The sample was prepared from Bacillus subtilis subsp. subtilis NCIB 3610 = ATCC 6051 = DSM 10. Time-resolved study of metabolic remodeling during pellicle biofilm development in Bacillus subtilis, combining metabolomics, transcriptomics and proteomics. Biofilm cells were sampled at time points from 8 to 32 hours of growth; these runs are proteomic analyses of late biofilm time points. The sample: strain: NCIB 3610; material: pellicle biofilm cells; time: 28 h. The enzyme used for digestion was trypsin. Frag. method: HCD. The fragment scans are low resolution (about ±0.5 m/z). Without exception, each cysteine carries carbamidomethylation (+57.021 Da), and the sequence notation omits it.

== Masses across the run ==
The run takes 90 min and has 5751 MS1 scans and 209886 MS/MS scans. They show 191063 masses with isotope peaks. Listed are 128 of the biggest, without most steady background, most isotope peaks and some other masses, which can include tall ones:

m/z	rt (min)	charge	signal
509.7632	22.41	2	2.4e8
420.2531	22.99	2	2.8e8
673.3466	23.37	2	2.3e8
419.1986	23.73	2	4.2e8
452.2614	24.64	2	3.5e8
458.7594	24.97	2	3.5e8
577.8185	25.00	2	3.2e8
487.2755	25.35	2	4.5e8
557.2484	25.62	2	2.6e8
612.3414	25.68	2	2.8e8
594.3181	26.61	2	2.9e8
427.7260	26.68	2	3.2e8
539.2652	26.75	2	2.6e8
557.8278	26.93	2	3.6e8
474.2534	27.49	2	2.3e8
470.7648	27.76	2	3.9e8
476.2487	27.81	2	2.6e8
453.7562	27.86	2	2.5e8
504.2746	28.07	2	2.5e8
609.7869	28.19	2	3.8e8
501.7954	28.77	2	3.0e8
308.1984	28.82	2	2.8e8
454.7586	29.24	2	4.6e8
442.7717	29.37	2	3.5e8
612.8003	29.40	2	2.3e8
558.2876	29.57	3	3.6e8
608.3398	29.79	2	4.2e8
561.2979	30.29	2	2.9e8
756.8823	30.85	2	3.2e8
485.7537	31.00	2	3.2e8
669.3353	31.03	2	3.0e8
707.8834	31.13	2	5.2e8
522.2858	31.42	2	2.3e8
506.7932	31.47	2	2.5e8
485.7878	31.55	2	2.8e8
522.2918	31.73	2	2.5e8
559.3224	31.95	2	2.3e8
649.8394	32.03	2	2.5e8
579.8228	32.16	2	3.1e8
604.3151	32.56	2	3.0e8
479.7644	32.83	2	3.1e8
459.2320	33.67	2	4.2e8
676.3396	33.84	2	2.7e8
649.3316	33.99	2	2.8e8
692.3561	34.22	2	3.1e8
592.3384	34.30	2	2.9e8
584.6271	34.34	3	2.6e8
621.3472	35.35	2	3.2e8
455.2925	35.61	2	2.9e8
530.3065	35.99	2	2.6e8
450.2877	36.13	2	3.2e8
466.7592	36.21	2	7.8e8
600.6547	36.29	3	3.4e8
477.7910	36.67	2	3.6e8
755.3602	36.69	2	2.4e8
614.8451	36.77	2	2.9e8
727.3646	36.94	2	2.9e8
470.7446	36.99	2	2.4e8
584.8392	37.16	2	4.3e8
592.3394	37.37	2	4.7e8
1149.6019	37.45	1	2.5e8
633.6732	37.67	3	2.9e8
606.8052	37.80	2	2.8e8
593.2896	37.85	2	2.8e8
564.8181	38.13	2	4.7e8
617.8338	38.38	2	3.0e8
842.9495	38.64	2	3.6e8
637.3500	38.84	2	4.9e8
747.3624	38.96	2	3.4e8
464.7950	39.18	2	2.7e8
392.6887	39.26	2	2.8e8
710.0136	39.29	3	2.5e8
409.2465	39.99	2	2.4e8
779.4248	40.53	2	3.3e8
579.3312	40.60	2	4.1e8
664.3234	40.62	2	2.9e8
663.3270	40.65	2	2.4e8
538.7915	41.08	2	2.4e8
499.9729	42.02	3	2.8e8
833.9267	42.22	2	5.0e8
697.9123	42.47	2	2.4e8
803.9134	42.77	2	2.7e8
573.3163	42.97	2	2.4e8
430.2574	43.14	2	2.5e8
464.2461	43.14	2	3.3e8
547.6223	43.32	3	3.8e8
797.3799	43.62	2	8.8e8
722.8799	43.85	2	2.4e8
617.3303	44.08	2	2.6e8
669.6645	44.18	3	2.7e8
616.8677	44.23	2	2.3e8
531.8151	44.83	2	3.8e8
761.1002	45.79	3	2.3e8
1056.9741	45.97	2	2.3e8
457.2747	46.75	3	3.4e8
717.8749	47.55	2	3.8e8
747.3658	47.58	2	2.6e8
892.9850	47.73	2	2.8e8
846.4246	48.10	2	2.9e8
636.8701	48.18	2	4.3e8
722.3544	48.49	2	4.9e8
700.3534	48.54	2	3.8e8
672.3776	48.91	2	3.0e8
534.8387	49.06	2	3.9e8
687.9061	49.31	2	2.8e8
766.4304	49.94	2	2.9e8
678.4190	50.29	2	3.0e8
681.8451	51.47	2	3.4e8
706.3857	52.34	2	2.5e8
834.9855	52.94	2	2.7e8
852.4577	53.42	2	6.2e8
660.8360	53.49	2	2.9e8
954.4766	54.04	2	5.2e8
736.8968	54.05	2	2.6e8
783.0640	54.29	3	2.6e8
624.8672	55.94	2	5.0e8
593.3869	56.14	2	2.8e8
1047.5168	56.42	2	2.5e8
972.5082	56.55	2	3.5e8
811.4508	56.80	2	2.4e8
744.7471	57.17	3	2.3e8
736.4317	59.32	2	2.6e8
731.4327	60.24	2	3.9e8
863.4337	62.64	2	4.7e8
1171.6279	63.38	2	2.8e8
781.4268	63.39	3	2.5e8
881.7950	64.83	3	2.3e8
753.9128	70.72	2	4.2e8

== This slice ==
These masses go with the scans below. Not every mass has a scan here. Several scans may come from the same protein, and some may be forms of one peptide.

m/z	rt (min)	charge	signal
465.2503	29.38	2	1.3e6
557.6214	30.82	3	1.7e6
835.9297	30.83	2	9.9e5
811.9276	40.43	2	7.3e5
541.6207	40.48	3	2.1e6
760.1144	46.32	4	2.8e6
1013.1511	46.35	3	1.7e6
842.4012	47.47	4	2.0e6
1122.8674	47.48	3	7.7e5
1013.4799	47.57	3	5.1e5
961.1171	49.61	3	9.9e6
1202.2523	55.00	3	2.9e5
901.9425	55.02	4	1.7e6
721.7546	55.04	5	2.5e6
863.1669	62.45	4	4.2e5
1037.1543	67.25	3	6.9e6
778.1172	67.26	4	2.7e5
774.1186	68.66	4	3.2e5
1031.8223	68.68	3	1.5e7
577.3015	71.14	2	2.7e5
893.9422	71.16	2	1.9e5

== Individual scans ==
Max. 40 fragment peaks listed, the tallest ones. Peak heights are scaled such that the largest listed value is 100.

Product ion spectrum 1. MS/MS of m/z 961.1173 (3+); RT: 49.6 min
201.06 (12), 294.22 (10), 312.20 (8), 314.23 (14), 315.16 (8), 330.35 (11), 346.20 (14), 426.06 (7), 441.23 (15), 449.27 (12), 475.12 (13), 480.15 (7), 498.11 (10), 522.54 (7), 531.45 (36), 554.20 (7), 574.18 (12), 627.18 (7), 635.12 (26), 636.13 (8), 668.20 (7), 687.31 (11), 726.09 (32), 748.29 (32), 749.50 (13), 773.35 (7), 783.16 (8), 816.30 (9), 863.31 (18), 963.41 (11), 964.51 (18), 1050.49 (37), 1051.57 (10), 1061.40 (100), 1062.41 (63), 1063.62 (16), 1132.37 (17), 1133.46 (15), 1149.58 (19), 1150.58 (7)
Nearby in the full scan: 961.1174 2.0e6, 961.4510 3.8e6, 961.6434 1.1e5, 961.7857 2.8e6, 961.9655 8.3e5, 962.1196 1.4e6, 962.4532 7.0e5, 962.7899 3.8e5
Possible peptides:
1. GEPTLELNDKGGYFDLAPTDLGENCR (prob. 0.90)
Ions assigned:
201.06 12 n/a
294.22 10 n/a
312.20 8 n/a
314.23 14 b6^2
315.16 8 n/a
330.35 11 n/a
346.20 14 n/a
426.06 7 n/a
441.23 15 n/a
449.27 12 y3
475.12 13 n/a
480.15 7 b5-18
498.11 10 b5
522.54 7 n/a
531.45 36 y9^2
554.20 7 n/a
574.18 12 n/a
627.18 7 b6
635.12 26 y5
636.13 8 y5 isotope
668.20 7 n/a
687.31 11 n/a
726.09 32 n/a
748.29 32 y6
749.50 13 n/a
773.35 7 n/a
783.16 8 n/a
816.30 9 n/a
863.31 18 y7
963.41 11 n/a
964.51 18 y8
1050.49 37 n/a
1051.57 10 n/a
1061.40 100 y9
1062.41 63 y9 isotope
1063.62 16 n/a
1132.37 17 y10
1133.46 15 n/a
1149.58 19 n/a
1150.58 7 n/a

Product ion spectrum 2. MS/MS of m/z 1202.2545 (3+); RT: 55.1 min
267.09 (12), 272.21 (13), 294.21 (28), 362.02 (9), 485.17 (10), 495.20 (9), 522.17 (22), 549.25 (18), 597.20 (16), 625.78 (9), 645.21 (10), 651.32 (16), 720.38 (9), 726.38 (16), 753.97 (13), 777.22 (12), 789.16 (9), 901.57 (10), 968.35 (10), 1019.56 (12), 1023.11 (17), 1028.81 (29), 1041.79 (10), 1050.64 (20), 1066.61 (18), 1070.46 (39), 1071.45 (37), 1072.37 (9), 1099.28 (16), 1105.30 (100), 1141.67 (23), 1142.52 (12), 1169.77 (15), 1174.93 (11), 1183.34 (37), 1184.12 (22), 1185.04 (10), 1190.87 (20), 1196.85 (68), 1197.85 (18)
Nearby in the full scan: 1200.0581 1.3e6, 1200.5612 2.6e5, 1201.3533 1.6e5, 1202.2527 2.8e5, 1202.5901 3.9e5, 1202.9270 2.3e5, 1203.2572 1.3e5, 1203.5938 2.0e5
Possible peptides:
1. RDIVLELEEMGFEIEASHHEVAPGQHEIDFK (prob. 0.90)
Ions assigned:
267.09 12 n/a
272.21 13 b2
294.21 28 y2
362.02 9 n/a
485.17 10 n/a
495.20 9 n/a
522.17 22 y4
549.25 18 b9^2
597.20 16 b5
625.78 9 n/a
645.21 10 n/a
651.32 16 y5
720.38 9 n/a
726.38 16 b6
753.97 13 y13^2
777.22 12 n/a
789.16 9 b20^3
901.57 10 y16^2
968.35 10 b8
1019.56 12 n/a
1023.11 17 n/a
1028.81 29 b27^3
1041.79 10 n/a
1050.64 20 n/a
1066.61 18 n/a
1070.46 39 y9
1071.45 37 n/a
1072.37 9 n/a
1099.28 16 n/a
1105.30 100 n/a
1141.67 23 y10
1142.52 12 y10 isotope
1169.77 15 n/a
1174.93 11 n/a
1183.34 37 b20^2
1184.12 22 n/a
1185.04 10 n/a
1190.87 20 n/a
1196.85 68 n/a
1197.85 18 n/a

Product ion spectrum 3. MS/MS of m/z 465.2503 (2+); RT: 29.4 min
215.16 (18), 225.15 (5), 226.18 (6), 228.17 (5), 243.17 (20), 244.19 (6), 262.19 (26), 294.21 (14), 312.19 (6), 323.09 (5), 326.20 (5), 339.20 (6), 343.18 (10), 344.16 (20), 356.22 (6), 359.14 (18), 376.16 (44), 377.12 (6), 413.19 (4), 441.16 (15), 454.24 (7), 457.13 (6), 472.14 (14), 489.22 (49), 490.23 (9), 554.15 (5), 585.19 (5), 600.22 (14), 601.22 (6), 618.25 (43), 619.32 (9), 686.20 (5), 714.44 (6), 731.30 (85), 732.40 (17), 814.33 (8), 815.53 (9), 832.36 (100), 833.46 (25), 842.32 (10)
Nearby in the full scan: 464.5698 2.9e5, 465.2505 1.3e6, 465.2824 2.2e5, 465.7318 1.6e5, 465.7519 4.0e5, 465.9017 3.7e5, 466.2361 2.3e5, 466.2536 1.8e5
Possible peptides:
1. PTLELNDK (prob. 0.99)
Ions assigned:
215.16 18 n/a
225.15 5 n/a
226.18 6 n/a
228.17 5 n/a
243.17 20 n/a
244.19 6 n/a
262.19 26 y2
294.21 14 b3-18
312.19 6 b3
323.09 5 n/a
326.20 5 n/a
339.20 6 n/a
343.18 10 n/a
344.16 20 n/a
356.22 6 n/a
359.14 18 y3-17
376.16 44 y3
377.12 6 y3 isotope
413.19 4 a4
441.16 15 b4
454.24 7 n/a
457.13 6 n/a
472.14 14 y4-17
489.22 49 y4
490.23 9 y4 isotope
554.15 5 b5
585.19 5 n/a
600.22 14 y5-18
601.22 6 n/a
618.25 43 y5
619.32 9 y5 isotope
686.20 5 n/a
714.44 6 n/a
731.30 85 y6
732.40 17 y6 isotope
814.33 8 y7-18
815.53 9 n/a
832.36 100 y7
833.46 25 y7 isotope
842.32 10 n/a

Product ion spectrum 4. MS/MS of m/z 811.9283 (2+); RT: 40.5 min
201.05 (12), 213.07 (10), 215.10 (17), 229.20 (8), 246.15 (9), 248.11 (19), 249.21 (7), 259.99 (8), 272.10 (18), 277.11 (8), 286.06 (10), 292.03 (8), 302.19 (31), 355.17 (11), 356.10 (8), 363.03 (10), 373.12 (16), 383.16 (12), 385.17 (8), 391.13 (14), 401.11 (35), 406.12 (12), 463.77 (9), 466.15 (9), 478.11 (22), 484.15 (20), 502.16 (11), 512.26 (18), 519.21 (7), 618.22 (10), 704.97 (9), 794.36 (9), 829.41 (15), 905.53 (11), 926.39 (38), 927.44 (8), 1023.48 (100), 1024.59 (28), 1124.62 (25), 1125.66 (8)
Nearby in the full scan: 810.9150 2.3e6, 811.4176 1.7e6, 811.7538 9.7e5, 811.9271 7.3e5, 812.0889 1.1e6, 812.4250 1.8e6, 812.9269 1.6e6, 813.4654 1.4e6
Possible peptides:
1. SCDDIQTFK[Butyryl]LVVK (prob. 0.15)
2. SCDDIQTFKLVVK[Butyryl] (prob. 0.15)
3. something else (prob. 0.70)
Ions assigned, assuming the first:
201.05 12 n/a
213.07 10 n/a
215.10 17 n/a
229.20 8 y2-17
246.15 9 y2
248.11 19 b2
249.21 7 n/a
259.99 8 n/a
272.10 18 n/a
277.11 8 n/a
286.06 10 n/a
292.03 8 n/a
302.19 31 n/a
355.17 11 n/a
356.10 8 n/a
363.03 10 b3
373.12 16 n/a
383.16 12 n/a
385.17 8 n/a
391.13 14 n/a
401.11 35 n/a
406.12 12 n/a
463.77 9 n/a
466.15 9 n/a
478.11 22 b4
484.15 20 n/a
502.16 11 n/a
512.26 18 n/a
519.21 7 n/a
618.22 10 n/a
704.97 9 n/a
794.36 9 n/a
829.41 15 n/a
905.53 11 n/a
926.39 38 n/a
927.44 8 n/a
1023.48 100 n/a
1024.59 28 n/a
1124.62 25 n/a
1125.66 8 n/a

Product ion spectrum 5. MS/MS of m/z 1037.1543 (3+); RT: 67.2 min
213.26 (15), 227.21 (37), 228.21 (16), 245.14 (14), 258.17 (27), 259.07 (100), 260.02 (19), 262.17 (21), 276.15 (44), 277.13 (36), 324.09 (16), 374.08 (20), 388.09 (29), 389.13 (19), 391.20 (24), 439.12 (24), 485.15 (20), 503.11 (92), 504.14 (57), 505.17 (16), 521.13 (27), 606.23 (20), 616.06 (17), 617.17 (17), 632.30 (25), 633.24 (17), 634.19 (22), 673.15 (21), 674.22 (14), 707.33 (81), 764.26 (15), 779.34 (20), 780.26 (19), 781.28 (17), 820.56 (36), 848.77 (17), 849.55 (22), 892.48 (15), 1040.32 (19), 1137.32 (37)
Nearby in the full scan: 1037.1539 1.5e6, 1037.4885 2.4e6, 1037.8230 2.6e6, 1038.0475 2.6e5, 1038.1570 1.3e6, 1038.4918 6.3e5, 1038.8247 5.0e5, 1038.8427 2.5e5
Possible peptides:
1. EM[Oxidation]EDLGFSDFNLGPEPEFFLFKLDEK (prob. 0.90)
Ions assigned:
213.26 15 n/a
227.21 37 n/a
228.21 16 n/a
245.14 14 n/a
258.17 27 y2-18
259.07 100 b2-18 or y2-17
260.02 19 n/a
262.17 21 n/a
276.15 44 y2
277.13 36 n/a
324.09 16 n/a
374.08 20 y3-17
388.09 29 b3-18
389.13 19 n/a
391.20 24 y3
439.12 24 n/a
485.15 20 n/a
503.11 92 b4-18
504.14 57 n/a
505.17 16 n/a
521.13 27 b4
606.23 20 a5
616.06 17 n/a
617.17 17 n/a
632.30 25 y5
633.24 17 n/a
634.19 22 b5
673.15 21 b6-18
674.22 14 n/a
707.33 81 y11^2
764.26 15 n/a
779.34 20 y6
780.26 19 n/a
781.28 17 n/a
820.56 36 n/a
848.77 17 n/a
849.55 22 b15^2
892.48 15 y7
1040.32 19 b9
1137.32 37 n/a

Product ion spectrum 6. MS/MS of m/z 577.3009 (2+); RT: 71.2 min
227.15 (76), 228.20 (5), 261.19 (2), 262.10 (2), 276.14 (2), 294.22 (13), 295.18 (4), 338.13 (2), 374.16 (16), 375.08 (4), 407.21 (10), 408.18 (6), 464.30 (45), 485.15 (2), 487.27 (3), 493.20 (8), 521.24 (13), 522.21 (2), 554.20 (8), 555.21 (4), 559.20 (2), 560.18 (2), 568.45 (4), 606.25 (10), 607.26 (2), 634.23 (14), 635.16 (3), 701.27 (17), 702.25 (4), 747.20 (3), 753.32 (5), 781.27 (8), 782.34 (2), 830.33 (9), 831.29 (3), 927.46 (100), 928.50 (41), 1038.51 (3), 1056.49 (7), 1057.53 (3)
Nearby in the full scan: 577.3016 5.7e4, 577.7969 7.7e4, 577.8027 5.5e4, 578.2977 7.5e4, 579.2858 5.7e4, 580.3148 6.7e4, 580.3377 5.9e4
Possible peptides:
1. PEPEFFLFK (prob. 0.99)
Ions assigned:
227.15 76 b2
228.20 5 n/a
261.19 2 n/a
262.10 2 n/a
276.14 2 y2-18
294.22 13 y2
295.18 4 n/a
338.13 2 n/a
374.16 16 n/a
375.08 4 n/a
407.21 10 y3
408.18 6 n/a
464.30 45 y7^2
485.15 2 n/a
487.27 3 n/a
493.20 8 n/a
521.24 13 n/a
522.21 2 n/a
554.20 8 y4
555.21 4 y4 isotope
559.20 2 n/a
560.18 2 n/a
568.45 4 precursor-18^2
606.25 10 n/a
607.26 2 n/a
634.23 14 n/a
635.16 3 n/a
701.27 17 y5
702.25 4 y5 isotope
747.20 3 b6
753.32 5 n/a
781.27 8 n/a
782.34 2 n/a
830.33 9 y6
831.29 3 y6 isotope
927.46 100 y7
928.50 41 y7 isotope
1038.51 3 y8-18
1056.49 7 y8
1057.53 3 y8 isotope

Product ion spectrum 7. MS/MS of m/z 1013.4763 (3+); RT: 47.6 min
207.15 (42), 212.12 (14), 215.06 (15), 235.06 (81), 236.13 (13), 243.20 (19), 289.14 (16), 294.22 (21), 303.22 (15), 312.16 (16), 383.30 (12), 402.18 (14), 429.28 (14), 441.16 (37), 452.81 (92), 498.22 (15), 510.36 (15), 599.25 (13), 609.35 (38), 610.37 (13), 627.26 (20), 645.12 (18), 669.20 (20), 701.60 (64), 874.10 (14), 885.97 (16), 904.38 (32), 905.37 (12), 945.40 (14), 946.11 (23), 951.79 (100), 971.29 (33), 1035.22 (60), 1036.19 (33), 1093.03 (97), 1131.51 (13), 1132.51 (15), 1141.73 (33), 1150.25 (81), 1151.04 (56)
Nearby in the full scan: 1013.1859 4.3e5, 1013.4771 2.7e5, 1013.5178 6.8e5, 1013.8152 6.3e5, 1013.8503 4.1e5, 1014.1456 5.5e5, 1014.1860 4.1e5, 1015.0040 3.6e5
Possible peptides: none found

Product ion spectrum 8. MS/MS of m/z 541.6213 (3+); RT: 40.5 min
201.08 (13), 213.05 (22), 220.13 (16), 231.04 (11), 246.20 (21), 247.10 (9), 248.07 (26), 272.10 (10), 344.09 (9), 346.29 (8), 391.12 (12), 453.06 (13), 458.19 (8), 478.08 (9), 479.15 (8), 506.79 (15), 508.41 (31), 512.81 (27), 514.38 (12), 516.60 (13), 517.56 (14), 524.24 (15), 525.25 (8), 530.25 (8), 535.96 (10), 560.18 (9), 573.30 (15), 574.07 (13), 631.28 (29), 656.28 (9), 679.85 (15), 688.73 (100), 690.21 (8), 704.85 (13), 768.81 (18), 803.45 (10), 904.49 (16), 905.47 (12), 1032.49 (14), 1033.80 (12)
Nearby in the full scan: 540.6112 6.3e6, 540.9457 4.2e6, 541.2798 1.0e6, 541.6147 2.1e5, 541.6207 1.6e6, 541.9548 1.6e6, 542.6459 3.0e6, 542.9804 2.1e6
Possible peptides:
1. SCDDIQTFK[Butyryl]LVVK (prob. 0.45)
2. something else (prob. 0.55)
Ions assigned:
201.08 13 n/a
213.05 22 n/a
220.13 16 a2
231.04 11 n/a
246.20 21 y2
247.10 9 n/a
248.07 26 b2
272.10 10 n/a
344.09 9 n/a
346.29 8 n/a
391.12 12 n/a
453.06 13 y7^2
458.19 8 y4
478.08 9 b4
479.15 8 n/a
506.79 15 n/a
508.41 31 n/a
512.81 27 y12^3
514.38 12 n/a
516.60 13 y8^2
517.56 14 n/a
524.24 15 n/a
525.25 8 n/a
530.25 8 n/a
535.96 10 precursor-18^3
560.18 9 n/a
573.30 15 y9^2 or b5-18
574.07 13 n/a
631.28 29 n/a
656.28 9 y5
679.85 15 n/a
688.73 100 y11^2
690.21 8 n/a
704.85 13 n/a
768.81 18 y12^2
803.45 10 y6
904.49 16 y7
905.47 12 n/a
1032.49 14 y8
1033.80 12 n/a

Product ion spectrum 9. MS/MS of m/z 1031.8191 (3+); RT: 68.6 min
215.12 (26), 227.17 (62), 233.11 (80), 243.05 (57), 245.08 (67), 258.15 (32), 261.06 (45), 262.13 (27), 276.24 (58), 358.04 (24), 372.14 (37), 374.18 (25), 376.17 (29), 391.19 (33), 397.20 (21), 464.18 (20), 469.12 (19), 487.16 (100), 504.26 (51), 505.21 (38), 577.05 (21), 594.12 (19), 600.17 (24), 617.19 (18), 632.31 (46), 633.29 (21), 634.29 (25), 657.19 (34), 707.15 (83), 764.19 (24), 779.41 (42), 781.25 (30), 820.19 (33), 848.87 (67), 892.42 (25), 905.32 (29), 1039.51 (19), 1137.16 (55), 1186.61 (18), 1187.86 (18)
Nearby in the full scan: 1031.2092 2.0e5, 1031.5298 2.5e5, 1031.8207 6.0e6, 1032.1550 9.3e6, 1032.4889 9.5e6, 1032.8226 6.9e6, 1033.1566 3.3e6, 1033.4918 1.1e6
Compared with scan 5, the neutral mass is about 16.01 Da lighter. The peaks in common include that scan's y2, y3, y5, y6, y7 and y11^2.
Possible peptides:
1. EMEDLGFSDFNLGPEPEFFLFKLDEK (prob. 0.99)
Ions assigned:
215.12 26 n/a
227.17 62 n/a
233.11 80 a2
243.05 57 b2-18
245.08 67 n/a
258.15 32 y2-18
261.06 45 b2
262.13 27 n/a
276.24 58 y2
358.04 24 n/a
372.14 37 b3-18
374.18 25 y3-17
376.17 29 n/a
391.19 33 y3
397.20 21 n/a
464.18 20 n/a
469.12 19 n/a
487.16 100 b4-18
504.26 51 y4
505.21 38 n/a
577.05 21 n/a
594.12 19 y9^2
600.17 24 b5-18
617.19 18 n/a
632.31 46 y5
633.29 21 y5 isotope
634.29 25 n/a
657.19 34 n/a
707.15 83 y11^2
764.19 24 n/a
779.41 42 y6
781.25 30 n/a
820.19 33 y13^2
848.87 67 y14^2
892.42 25 y7
905.32 29 y15^2
1039.51 19 y8
1137.16 55 n/a
1186.61 18 y9
1187.86 18 n/a

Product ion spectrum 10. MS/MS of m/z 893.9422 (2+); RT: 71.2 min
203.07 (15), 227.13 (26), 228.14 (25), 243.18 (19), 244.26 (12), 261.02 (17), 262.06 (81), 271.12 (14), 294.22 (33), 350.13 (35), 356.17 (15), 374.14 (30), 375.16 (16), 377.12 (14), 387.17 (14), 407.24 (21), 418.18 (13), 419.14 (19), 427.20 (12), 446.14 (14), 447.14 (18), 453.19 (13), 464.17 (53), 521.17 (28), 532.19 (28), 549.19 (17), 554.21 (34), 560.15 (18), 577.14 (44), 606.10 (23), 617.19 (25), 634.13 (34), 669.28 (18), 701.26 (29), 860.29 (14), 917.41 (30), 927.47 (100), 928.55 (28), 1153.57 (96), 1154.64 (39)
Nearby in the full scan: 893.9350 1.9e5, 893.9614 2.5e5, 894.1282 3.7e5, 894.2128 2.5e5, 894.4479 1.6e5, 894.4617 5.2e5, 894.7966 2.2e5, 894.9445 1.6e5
Relative to scan 6, this peptide measures about 633.28 Da heavier. Recurring here: that scan's y2, y3, y4, y5 and y7. Moved by the same mass: that scan's b2 to 860.29 (b8 here).
Possible peptides:
1. SDFNLGPEPEFFLFK (prob. 0.99)
Ions assigned:
203.07 15 b2
227.13 26 n/a
228.14 25 n/a
243.18 19 n/a
244.26 12 n/a
261.02 17 n/a
262.06 81 n/a
271.12 14 n/a
294.22 33 y2
350.13 35 b3
356.17 15 n/a
374.14 30 n/a
375.16 16 n/a
377.12 14 n/a
387.17 14 n/a
407.24 21 y3
418.18 13 n/a
419.14 19 n/a
427.20 12 n/a
446.14 14 b4-18
447.14 18 b4-17
453.19 13 n/a
464.17 53 b4
521.17 28 n/a
532.19 28 n/a
549.19 17 a5
554.21 34 y4
560.15 18 b5-17
577.14 44 b5
606.10 23 n/a
617.19 25 b6-17
634.13 34 b6
669.28 18 n/a
701.26 29 y5
860.29 14 b8
917.41 30 n/a
927.47 100 y7
928.55 28 y7 isotope
1153.57 96 y9
1154.64 39 y9 isotope

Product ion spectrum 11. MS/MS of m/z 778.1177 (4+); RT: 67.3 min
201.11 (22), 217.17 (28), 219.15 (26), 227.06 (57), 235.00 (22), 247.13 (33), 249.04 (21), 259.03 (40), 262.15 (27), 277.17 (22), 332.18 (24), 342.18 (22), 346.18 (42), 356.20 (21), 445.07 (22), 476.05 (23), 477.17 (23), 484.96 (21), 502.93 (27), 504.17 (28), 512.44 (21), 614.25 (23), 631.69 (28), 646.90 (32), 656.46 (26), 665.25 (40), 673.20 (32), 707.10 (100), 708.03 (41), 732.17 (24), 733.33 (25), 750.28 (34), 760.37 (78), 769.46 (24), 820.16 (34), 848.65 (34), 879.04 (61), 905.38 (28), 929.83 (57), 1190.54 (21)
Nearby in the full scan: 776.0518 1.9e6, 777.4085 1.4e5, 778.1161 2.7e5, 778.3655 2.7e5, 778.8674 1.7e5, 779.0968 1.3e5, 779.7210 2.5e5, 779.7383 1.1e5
Against scan 9, the neutral mass is about 16.01 Da heavier. Recurring here: that scan's y4, y11^2, y13^2, y14^2 and y15^2. Moved by the same mass: scan 9's b2 to 277.17.
Possible peptides:
1. EM[Oxidation]EDLGFSDFNLGPEPEFFLFKLDEK (prob. 0.60)
2. something else (prob. 0.40)
Ions assigned:
201.11 22 n/a
217.17 28 n/a
219.15 26 n/a
227.06 57 n/a
235.00 22 n/a
247.13 33 n/a
249.04 21 a2
259.03 40 b2-18 or y2-17
262.15 27 n/a
277.17 22 b2
332.18 24 n/a
342.18 22 n/a
346.18 42 n/a
356.20 21 n/a
445.07 22 n/a
476.05 23 n/a
477.17 23 n/a
484.96 21 n/a
502.93 27 n/a
504.17 28 y4
512.44 21 n/a
614.25 23 y5-18
631.69 28 n/a
646.90 32 n/a
656.46 26 n/a
665.25 40 n/a
673.20 32 b6-18
707.10 100 y11^2
708.03 41 n/a
732.17 24 n/a
733.33 25 n/a
750.28 34 n/a
760.37 78 n/a
769.46 24 n/a
820.16 34 y13^2
848.65 34 y14^2
879.04 61 n/a
905.38 28 y15^2
929.83 57 n/a
1190.54 21 n/a

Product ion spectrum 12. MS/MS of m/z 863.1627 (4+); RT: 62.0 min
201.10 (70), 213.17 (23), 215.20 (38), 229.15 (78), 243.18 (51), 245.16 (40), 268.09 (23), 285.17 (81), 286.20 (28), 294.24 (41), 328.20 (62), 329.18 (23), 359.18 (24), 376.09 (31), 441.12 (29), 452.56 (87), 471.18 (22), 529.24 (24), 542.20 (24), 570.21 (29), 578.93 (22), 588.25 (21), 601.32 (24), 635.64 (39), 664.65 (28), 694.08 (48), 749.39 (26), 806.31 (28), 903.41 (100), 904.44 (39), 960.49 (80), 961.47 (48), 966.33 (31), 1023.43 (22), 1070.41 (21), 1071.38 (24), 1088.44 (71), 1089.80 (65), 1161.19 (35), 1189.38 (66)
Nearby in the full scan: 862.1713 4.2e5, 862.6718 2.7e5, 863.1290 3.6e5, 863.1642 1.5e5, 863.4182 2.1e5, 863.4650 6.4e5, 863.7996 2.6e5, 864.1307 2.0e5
Possible peptides:
1. DIVLELEEMGFEIEASHHEVAPGQ[Deamidated]HEIDFK (prob. 0.65)
2. something else (prob. 0.35)
Ions assigned:
201.10 70 a2
213.17 23 n/a
215.20 38 n/a
229.15 78 b2
243.18 51 n/a
245.16 40 n/a
268.09 23 n/a
285.17 81 n/a
286.20 28 n/a
294.24 41 y2
328.20 62 b3
329.18 23 n/a
359.18 24 n/a
376.09 31 n/a
441.12 29 n/a
452.56 87 n/a
471.18 22 n/a
529.24 24 n/a
542.20 24 n/a
570.21 29 b5
578.93 22 n/a
588.25 21 n/a
601.32 24 n/a
635.64 39 n/a
664.65 28 n/a
694.08 48 b18^3
749.39 26 n/a
806.31 28 n/a
903.41 100 b16^2
904.44 39 n/a
960.49 80 n/a
961.47 48 n/a
966.33 31 y17^2
1023.43 22 y18^2
1070.41 21 n/a
1071.38 24 y9
1088.44 71 n/a
1089.80 65 n/a
1161.19 35 y20^2
1189.38 66 n/a

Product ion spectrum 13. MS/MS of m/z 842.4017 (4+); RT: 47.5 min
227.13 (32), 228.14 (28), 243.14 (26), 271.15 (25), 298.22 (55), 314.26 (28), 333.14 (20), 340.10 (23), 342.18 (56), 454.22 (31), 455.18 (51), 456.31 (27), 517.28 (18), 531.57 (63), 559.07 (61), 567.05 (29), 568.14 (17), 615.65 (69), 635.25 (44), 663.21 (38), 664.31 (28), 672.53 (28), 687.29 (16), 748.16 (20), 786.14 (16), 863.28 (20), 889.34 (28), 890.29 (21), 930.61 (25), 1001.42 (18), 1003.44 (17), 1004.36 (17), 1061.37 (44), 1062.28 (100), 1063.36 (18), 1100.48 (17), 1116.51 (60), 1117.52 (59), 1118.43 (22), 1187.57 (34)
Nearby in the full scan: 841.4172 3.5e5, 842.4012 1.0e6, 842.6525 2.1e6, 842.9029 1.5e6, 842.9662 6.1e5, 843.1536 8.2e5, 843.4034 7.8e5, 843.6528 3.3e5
Relative to scan 1, this peptide measures about 485.25 Da heavier. Recurring here: scan 1's y5, y6, y7, y9 and y9^2.
Possible peptides:
1. LDEKGEPTLELNDKGGYFDLAPTDLGENCR (prob. 0.90)
Ions assigned:
227.13 32 n/a
228.14 28 n/a
243.14 26 n/a
271.15 25 n/a
298.22 55 n/a
314.26 28 n/a
333.14 20 n/a
340.10 23 b3-18
342.18 56 n/a
454.22 31 n/a
455.18 51 n/a
456.31 27 n/a
517.28 18 n/a
531.57 63 y9^2
559.07 61 n/a
567.05 29 y10^2
568.14 17 n/a
615.65 69 n/a
635.25 44 y5
663.21 38 n/a
664.31 28 n/a
672.53 28 n/a
687.29 16 n/a
748.16 20 y6
786.14 16 n/a
863.28 20 y7
889.34 28 n/a
890.29 21 n/a
930.61 25 b17^2 or b26^3
1001.42 18 n/a
1003.44 17 n/a
1004.36 17 n/a
1061.37 44 y9
1062.28 100 n/a
1063.36 18 n/a
1100.48 17 n/a
1116.51 60 n/a
1117.52 59 n/a
1118.43 22 n/a
1187.57 34 n/a

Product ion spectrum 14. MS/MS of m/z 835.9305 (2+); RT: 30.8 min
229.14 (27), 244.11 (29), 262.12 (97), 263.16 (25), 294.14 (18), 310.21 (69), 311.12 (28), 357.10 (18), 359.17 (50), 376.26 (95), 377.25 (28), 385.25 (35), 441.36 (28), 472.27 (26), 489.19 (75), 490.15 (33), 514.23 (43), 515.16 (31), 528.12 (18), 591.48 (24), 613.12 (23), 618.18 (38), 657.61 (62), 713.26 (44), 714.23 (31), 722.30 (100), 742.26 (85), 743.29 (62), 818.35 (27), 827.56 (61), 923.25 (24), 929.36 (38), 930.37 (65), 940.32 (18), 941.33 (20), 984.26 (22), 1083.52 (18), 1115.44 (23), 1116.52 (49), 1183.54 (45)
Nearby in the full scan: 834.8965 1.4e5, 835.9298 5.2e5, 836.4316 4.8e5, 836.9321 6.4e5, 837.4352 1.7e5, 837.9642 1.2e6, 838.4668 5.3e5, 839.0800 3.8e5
Against scan 3, the neutral mass is about 741.36 Da heavier. Recurring here: scan 3's y2, y3, y4 and y5.
Possible peptides:
1. LDEK[Butyryl]GEPTLELNDK (prob. 0.90)
Ions assigned:
229.14 27 b2
244.11 29 y2-18
262.12 97 y2
263.16 25 n/a
294.14 18 n/a
310.21 69 n/a
311.12 28 n/a
357.10 18 n/a
359.17 50 n/a
376.26 95 y3
377.25 28 y3 isotope
385.25 35 n/a
441.36 28 n/a
472.27 26 y4-17
489.19 75 y4
490.15 33 y4 isotope
514.23 43 n/a
515.16 31 n/a
528.12 18 a4
591.48 24 n/a
613.12 23 b5
618.18 38 y5
657.61 62 y11^2
713.26 44 n/a
714.23 31 n/a
722.30 100 y12^2
742.26 85 b6
743.29 62 n/a
818.35 27 n/a
827.56 61 n/a
923.25 24 b8-17
929.36 38 y8
930.37 65 n/a
940.32 18 b8
941.33 20 n/a
984.26 22 n/a
1083.52 18 n/a
1115.44 23 y10
1116.52 49 n/a
1183.54 45 n/a

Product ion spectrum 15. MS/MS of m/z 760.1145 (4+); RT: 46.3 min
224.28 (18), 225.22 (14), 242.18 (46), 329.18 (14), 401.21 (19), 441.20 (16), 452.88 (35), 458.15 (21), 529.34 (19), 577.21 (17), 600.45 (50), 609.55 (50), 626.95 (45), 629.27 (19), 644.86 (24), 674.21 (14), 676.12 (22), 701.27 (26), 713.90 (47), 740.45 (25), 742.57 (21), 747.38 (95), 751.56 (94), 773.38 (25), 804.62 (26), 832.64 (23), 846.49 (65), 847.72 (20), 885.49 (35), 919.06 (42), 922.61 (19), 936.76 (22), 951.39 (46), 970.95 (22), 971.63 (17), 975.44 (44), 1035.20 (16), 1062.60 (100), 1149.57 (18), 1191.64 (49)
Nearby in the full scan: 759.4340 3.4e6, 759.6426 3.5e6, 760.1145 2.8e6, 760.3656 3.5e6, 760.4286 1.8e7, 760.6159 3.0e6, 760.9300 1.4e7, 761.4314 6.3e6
Possible peptides:
1. GEPTLELNDKGGYFDLAPTDLGENCRR (prob. 0.99)
Ions assigned:
224.28 18 n/a
225.22 14 n/a
242.18 46 n/a
329.18 14 n/a
401.21 19 n/a
441.20 16 n/a
452.88 35 y7^2
458.15 21 n/a
529.34 19 n/a
577.21 17 n/a
600.45 50 n/a
609.55 50 y10^2 or y15^3
626.95 45 n/a
629.27 19 n/a
644.86 24 y11^2
674.21 14 n/a
676.12 22 n/a
701.27 26 y12^2
713.90 47 n/a
740.45 25 b7
742.57 21 n/a
747.38 95 n/a
751.56 94 n/a
773.38 25 y6-18
804.62 26 y21^3
832.64 23 y14^2
846.49 65 n/a
847.72 20 n/a
885.49 35 y23^3
919.06 42 y24^3
922.61 19 n/a
936.76 22 n/a
951.39 46 y25^3 or b9-18
970.95 22 y17^2
971.63 17 n/a
975.44 44 n/a
1035.20 16 y18^2
1062.60 100 n/a
1149.57 18 y20^2
1191.64 49 n/a

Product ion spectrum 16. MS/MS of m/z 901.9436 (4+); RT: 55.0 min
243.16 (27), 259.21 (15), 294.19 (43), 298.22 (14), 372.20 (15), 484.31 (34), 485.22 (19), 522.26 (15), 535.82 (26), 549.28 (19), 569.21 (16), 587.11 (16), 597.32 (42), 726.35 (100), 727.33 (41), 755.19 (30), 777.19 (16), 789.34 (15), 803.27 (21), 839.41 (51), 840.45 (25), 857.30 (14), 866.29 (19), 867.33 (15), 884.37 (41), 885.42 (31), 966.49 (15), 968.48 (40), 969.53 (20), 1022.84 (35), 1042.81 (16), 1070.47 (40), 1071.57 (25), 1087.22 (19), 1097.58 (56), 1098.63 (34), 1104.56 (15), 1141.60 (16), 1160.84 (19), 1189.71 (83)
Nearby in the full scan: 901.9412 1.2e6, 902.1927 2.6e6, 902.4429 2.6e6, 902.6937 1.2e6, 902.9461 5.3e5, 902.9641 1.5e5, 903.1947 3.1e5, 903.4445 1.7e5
The same neutral mass as scan 2, in a different charge state and at about the same time. Shared peaks include scan 2's b6, b8, b9^2, b20^3, y2, y4, y9 and y10.
Possible peptides:
1. RDIVLELEEMGFEIEASHHEVAPGQHEIDFK (prob. 0.99)
Ions assigned:
243.16 27 n/a
259.21 15 n/a
294.19 43 y2
298.22 14 n/a
372.20 15 n/a
484.31 34 b4
485.22 19 n/a
522.26 15 y4
535.82 26 y9^2
549.28 19 b9^2
569.21 16 n/a
587.11 16 n/a
597.32 42 b5
726.35 100 b6
727.33 41 b6 isotope
755.19 30 n/a
777.19 16 n/a
789.34 15 b20^3
803.27 21 n/a
839.41 51 b7
840.45 25 b7 isotope
857.30 14 n/a
866.29 19 y15^2
867.33 15 n/a
884.37 41 n/a
885.42 31 n/a
966.49 15 n/a
968.48 40 b8
969.53 20 b8 isotope
1022.84 35 y18^2
1042.81 16 n/a
1070.47 40 y9
1071.57 25 y9 isotope
1087.22 19 y19^2
1097.58 56 b9
1098.63 34 b9 isotope
1104.56 15 b29^3
1141.60 16 y10
1160.84 19 y20^2
1189.71 83 n/a

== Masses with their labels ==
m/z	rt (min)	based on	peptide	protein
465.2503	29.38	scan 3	PTLELNDK	glnA
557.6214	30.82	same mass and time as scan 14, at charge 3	LDEK[Butyryl]GEPTLELNDK	glnA
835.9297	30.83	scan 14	LDEK[Butyryl]GEPTLELNDK	glnA
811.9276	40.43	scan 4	SCDDIQTFK[Butyryl]LVVK (only a guess)	glnA, if the peptide is right
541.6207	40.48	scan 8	SCDDIQTFK[Butyryl]LVVK (only a guess)	glnA, if the peptide is right
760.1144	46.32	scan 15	GEPTLELNDKGGYFDLAPTDLGENCRR	glnA
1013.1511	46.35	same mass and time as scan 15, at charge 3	GEPTLELNDKGGYFDLAPTDLGENCRR	glnA
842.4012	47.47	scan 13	LDEKGEPTLELNDKGGYFDLAPTDLGENCR	glnA
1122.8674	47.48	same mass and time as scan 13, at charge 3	LDEKGEPTLELNDKGGYFDLAPTDLGENCR	glnA
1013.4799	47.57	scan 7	unknown	-
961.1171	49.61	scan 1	GEPTLELNDKGGYFDLAPTDLGENCR	glnA
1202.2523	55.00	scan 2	RDIVLELEEMGFEIEASHHEVAPGQHEIDFK	glnA
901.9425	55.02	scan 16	RDIVLELEEMGFEIEASHHEVAPGQHEIDFK	glnA
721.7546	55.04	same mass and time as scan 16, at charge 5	RDIVLELEEMGFEIEASHHEVAPGQHEIDFK	glnA
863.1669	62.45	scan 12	DIVLELEEMGFEIEASHHEVAPGQ[Deamidated]HEIDFK (uncertain)	glnA, if the peptide is right
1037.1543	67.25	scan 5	EM[Oxidation]EDLGFSDFNLGPEPEFFLFKLDEK	glnA
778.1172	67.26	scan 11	EM[Oxidation]EDLGFSDFNLGPEPEFFLFKLDEK (uncertain)	glnA, if the peptide is right
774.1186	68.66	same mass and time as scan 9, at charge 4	EMEDLGFSDFNLGPEPEFFLFKLDEK	glnA
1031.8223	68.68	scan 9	EMEDLGFSDFNLGPEPEFFLFKLDEK	glnA
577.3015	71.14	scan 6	PEPEFFLFK	glnA
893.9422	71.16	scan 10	SDFNLGPEPEFFLFK	glnA

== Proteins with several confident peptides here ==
- Scans 1, 2, 3, 5, 6, 9, 10, 13, 14, 15 and 16: 9 peptides of Glutamine synthetase (glnA, P12425). These scans cover residues 118-200 of its 444 residues. Scans 4, 8, 11 and 12 may belong here too.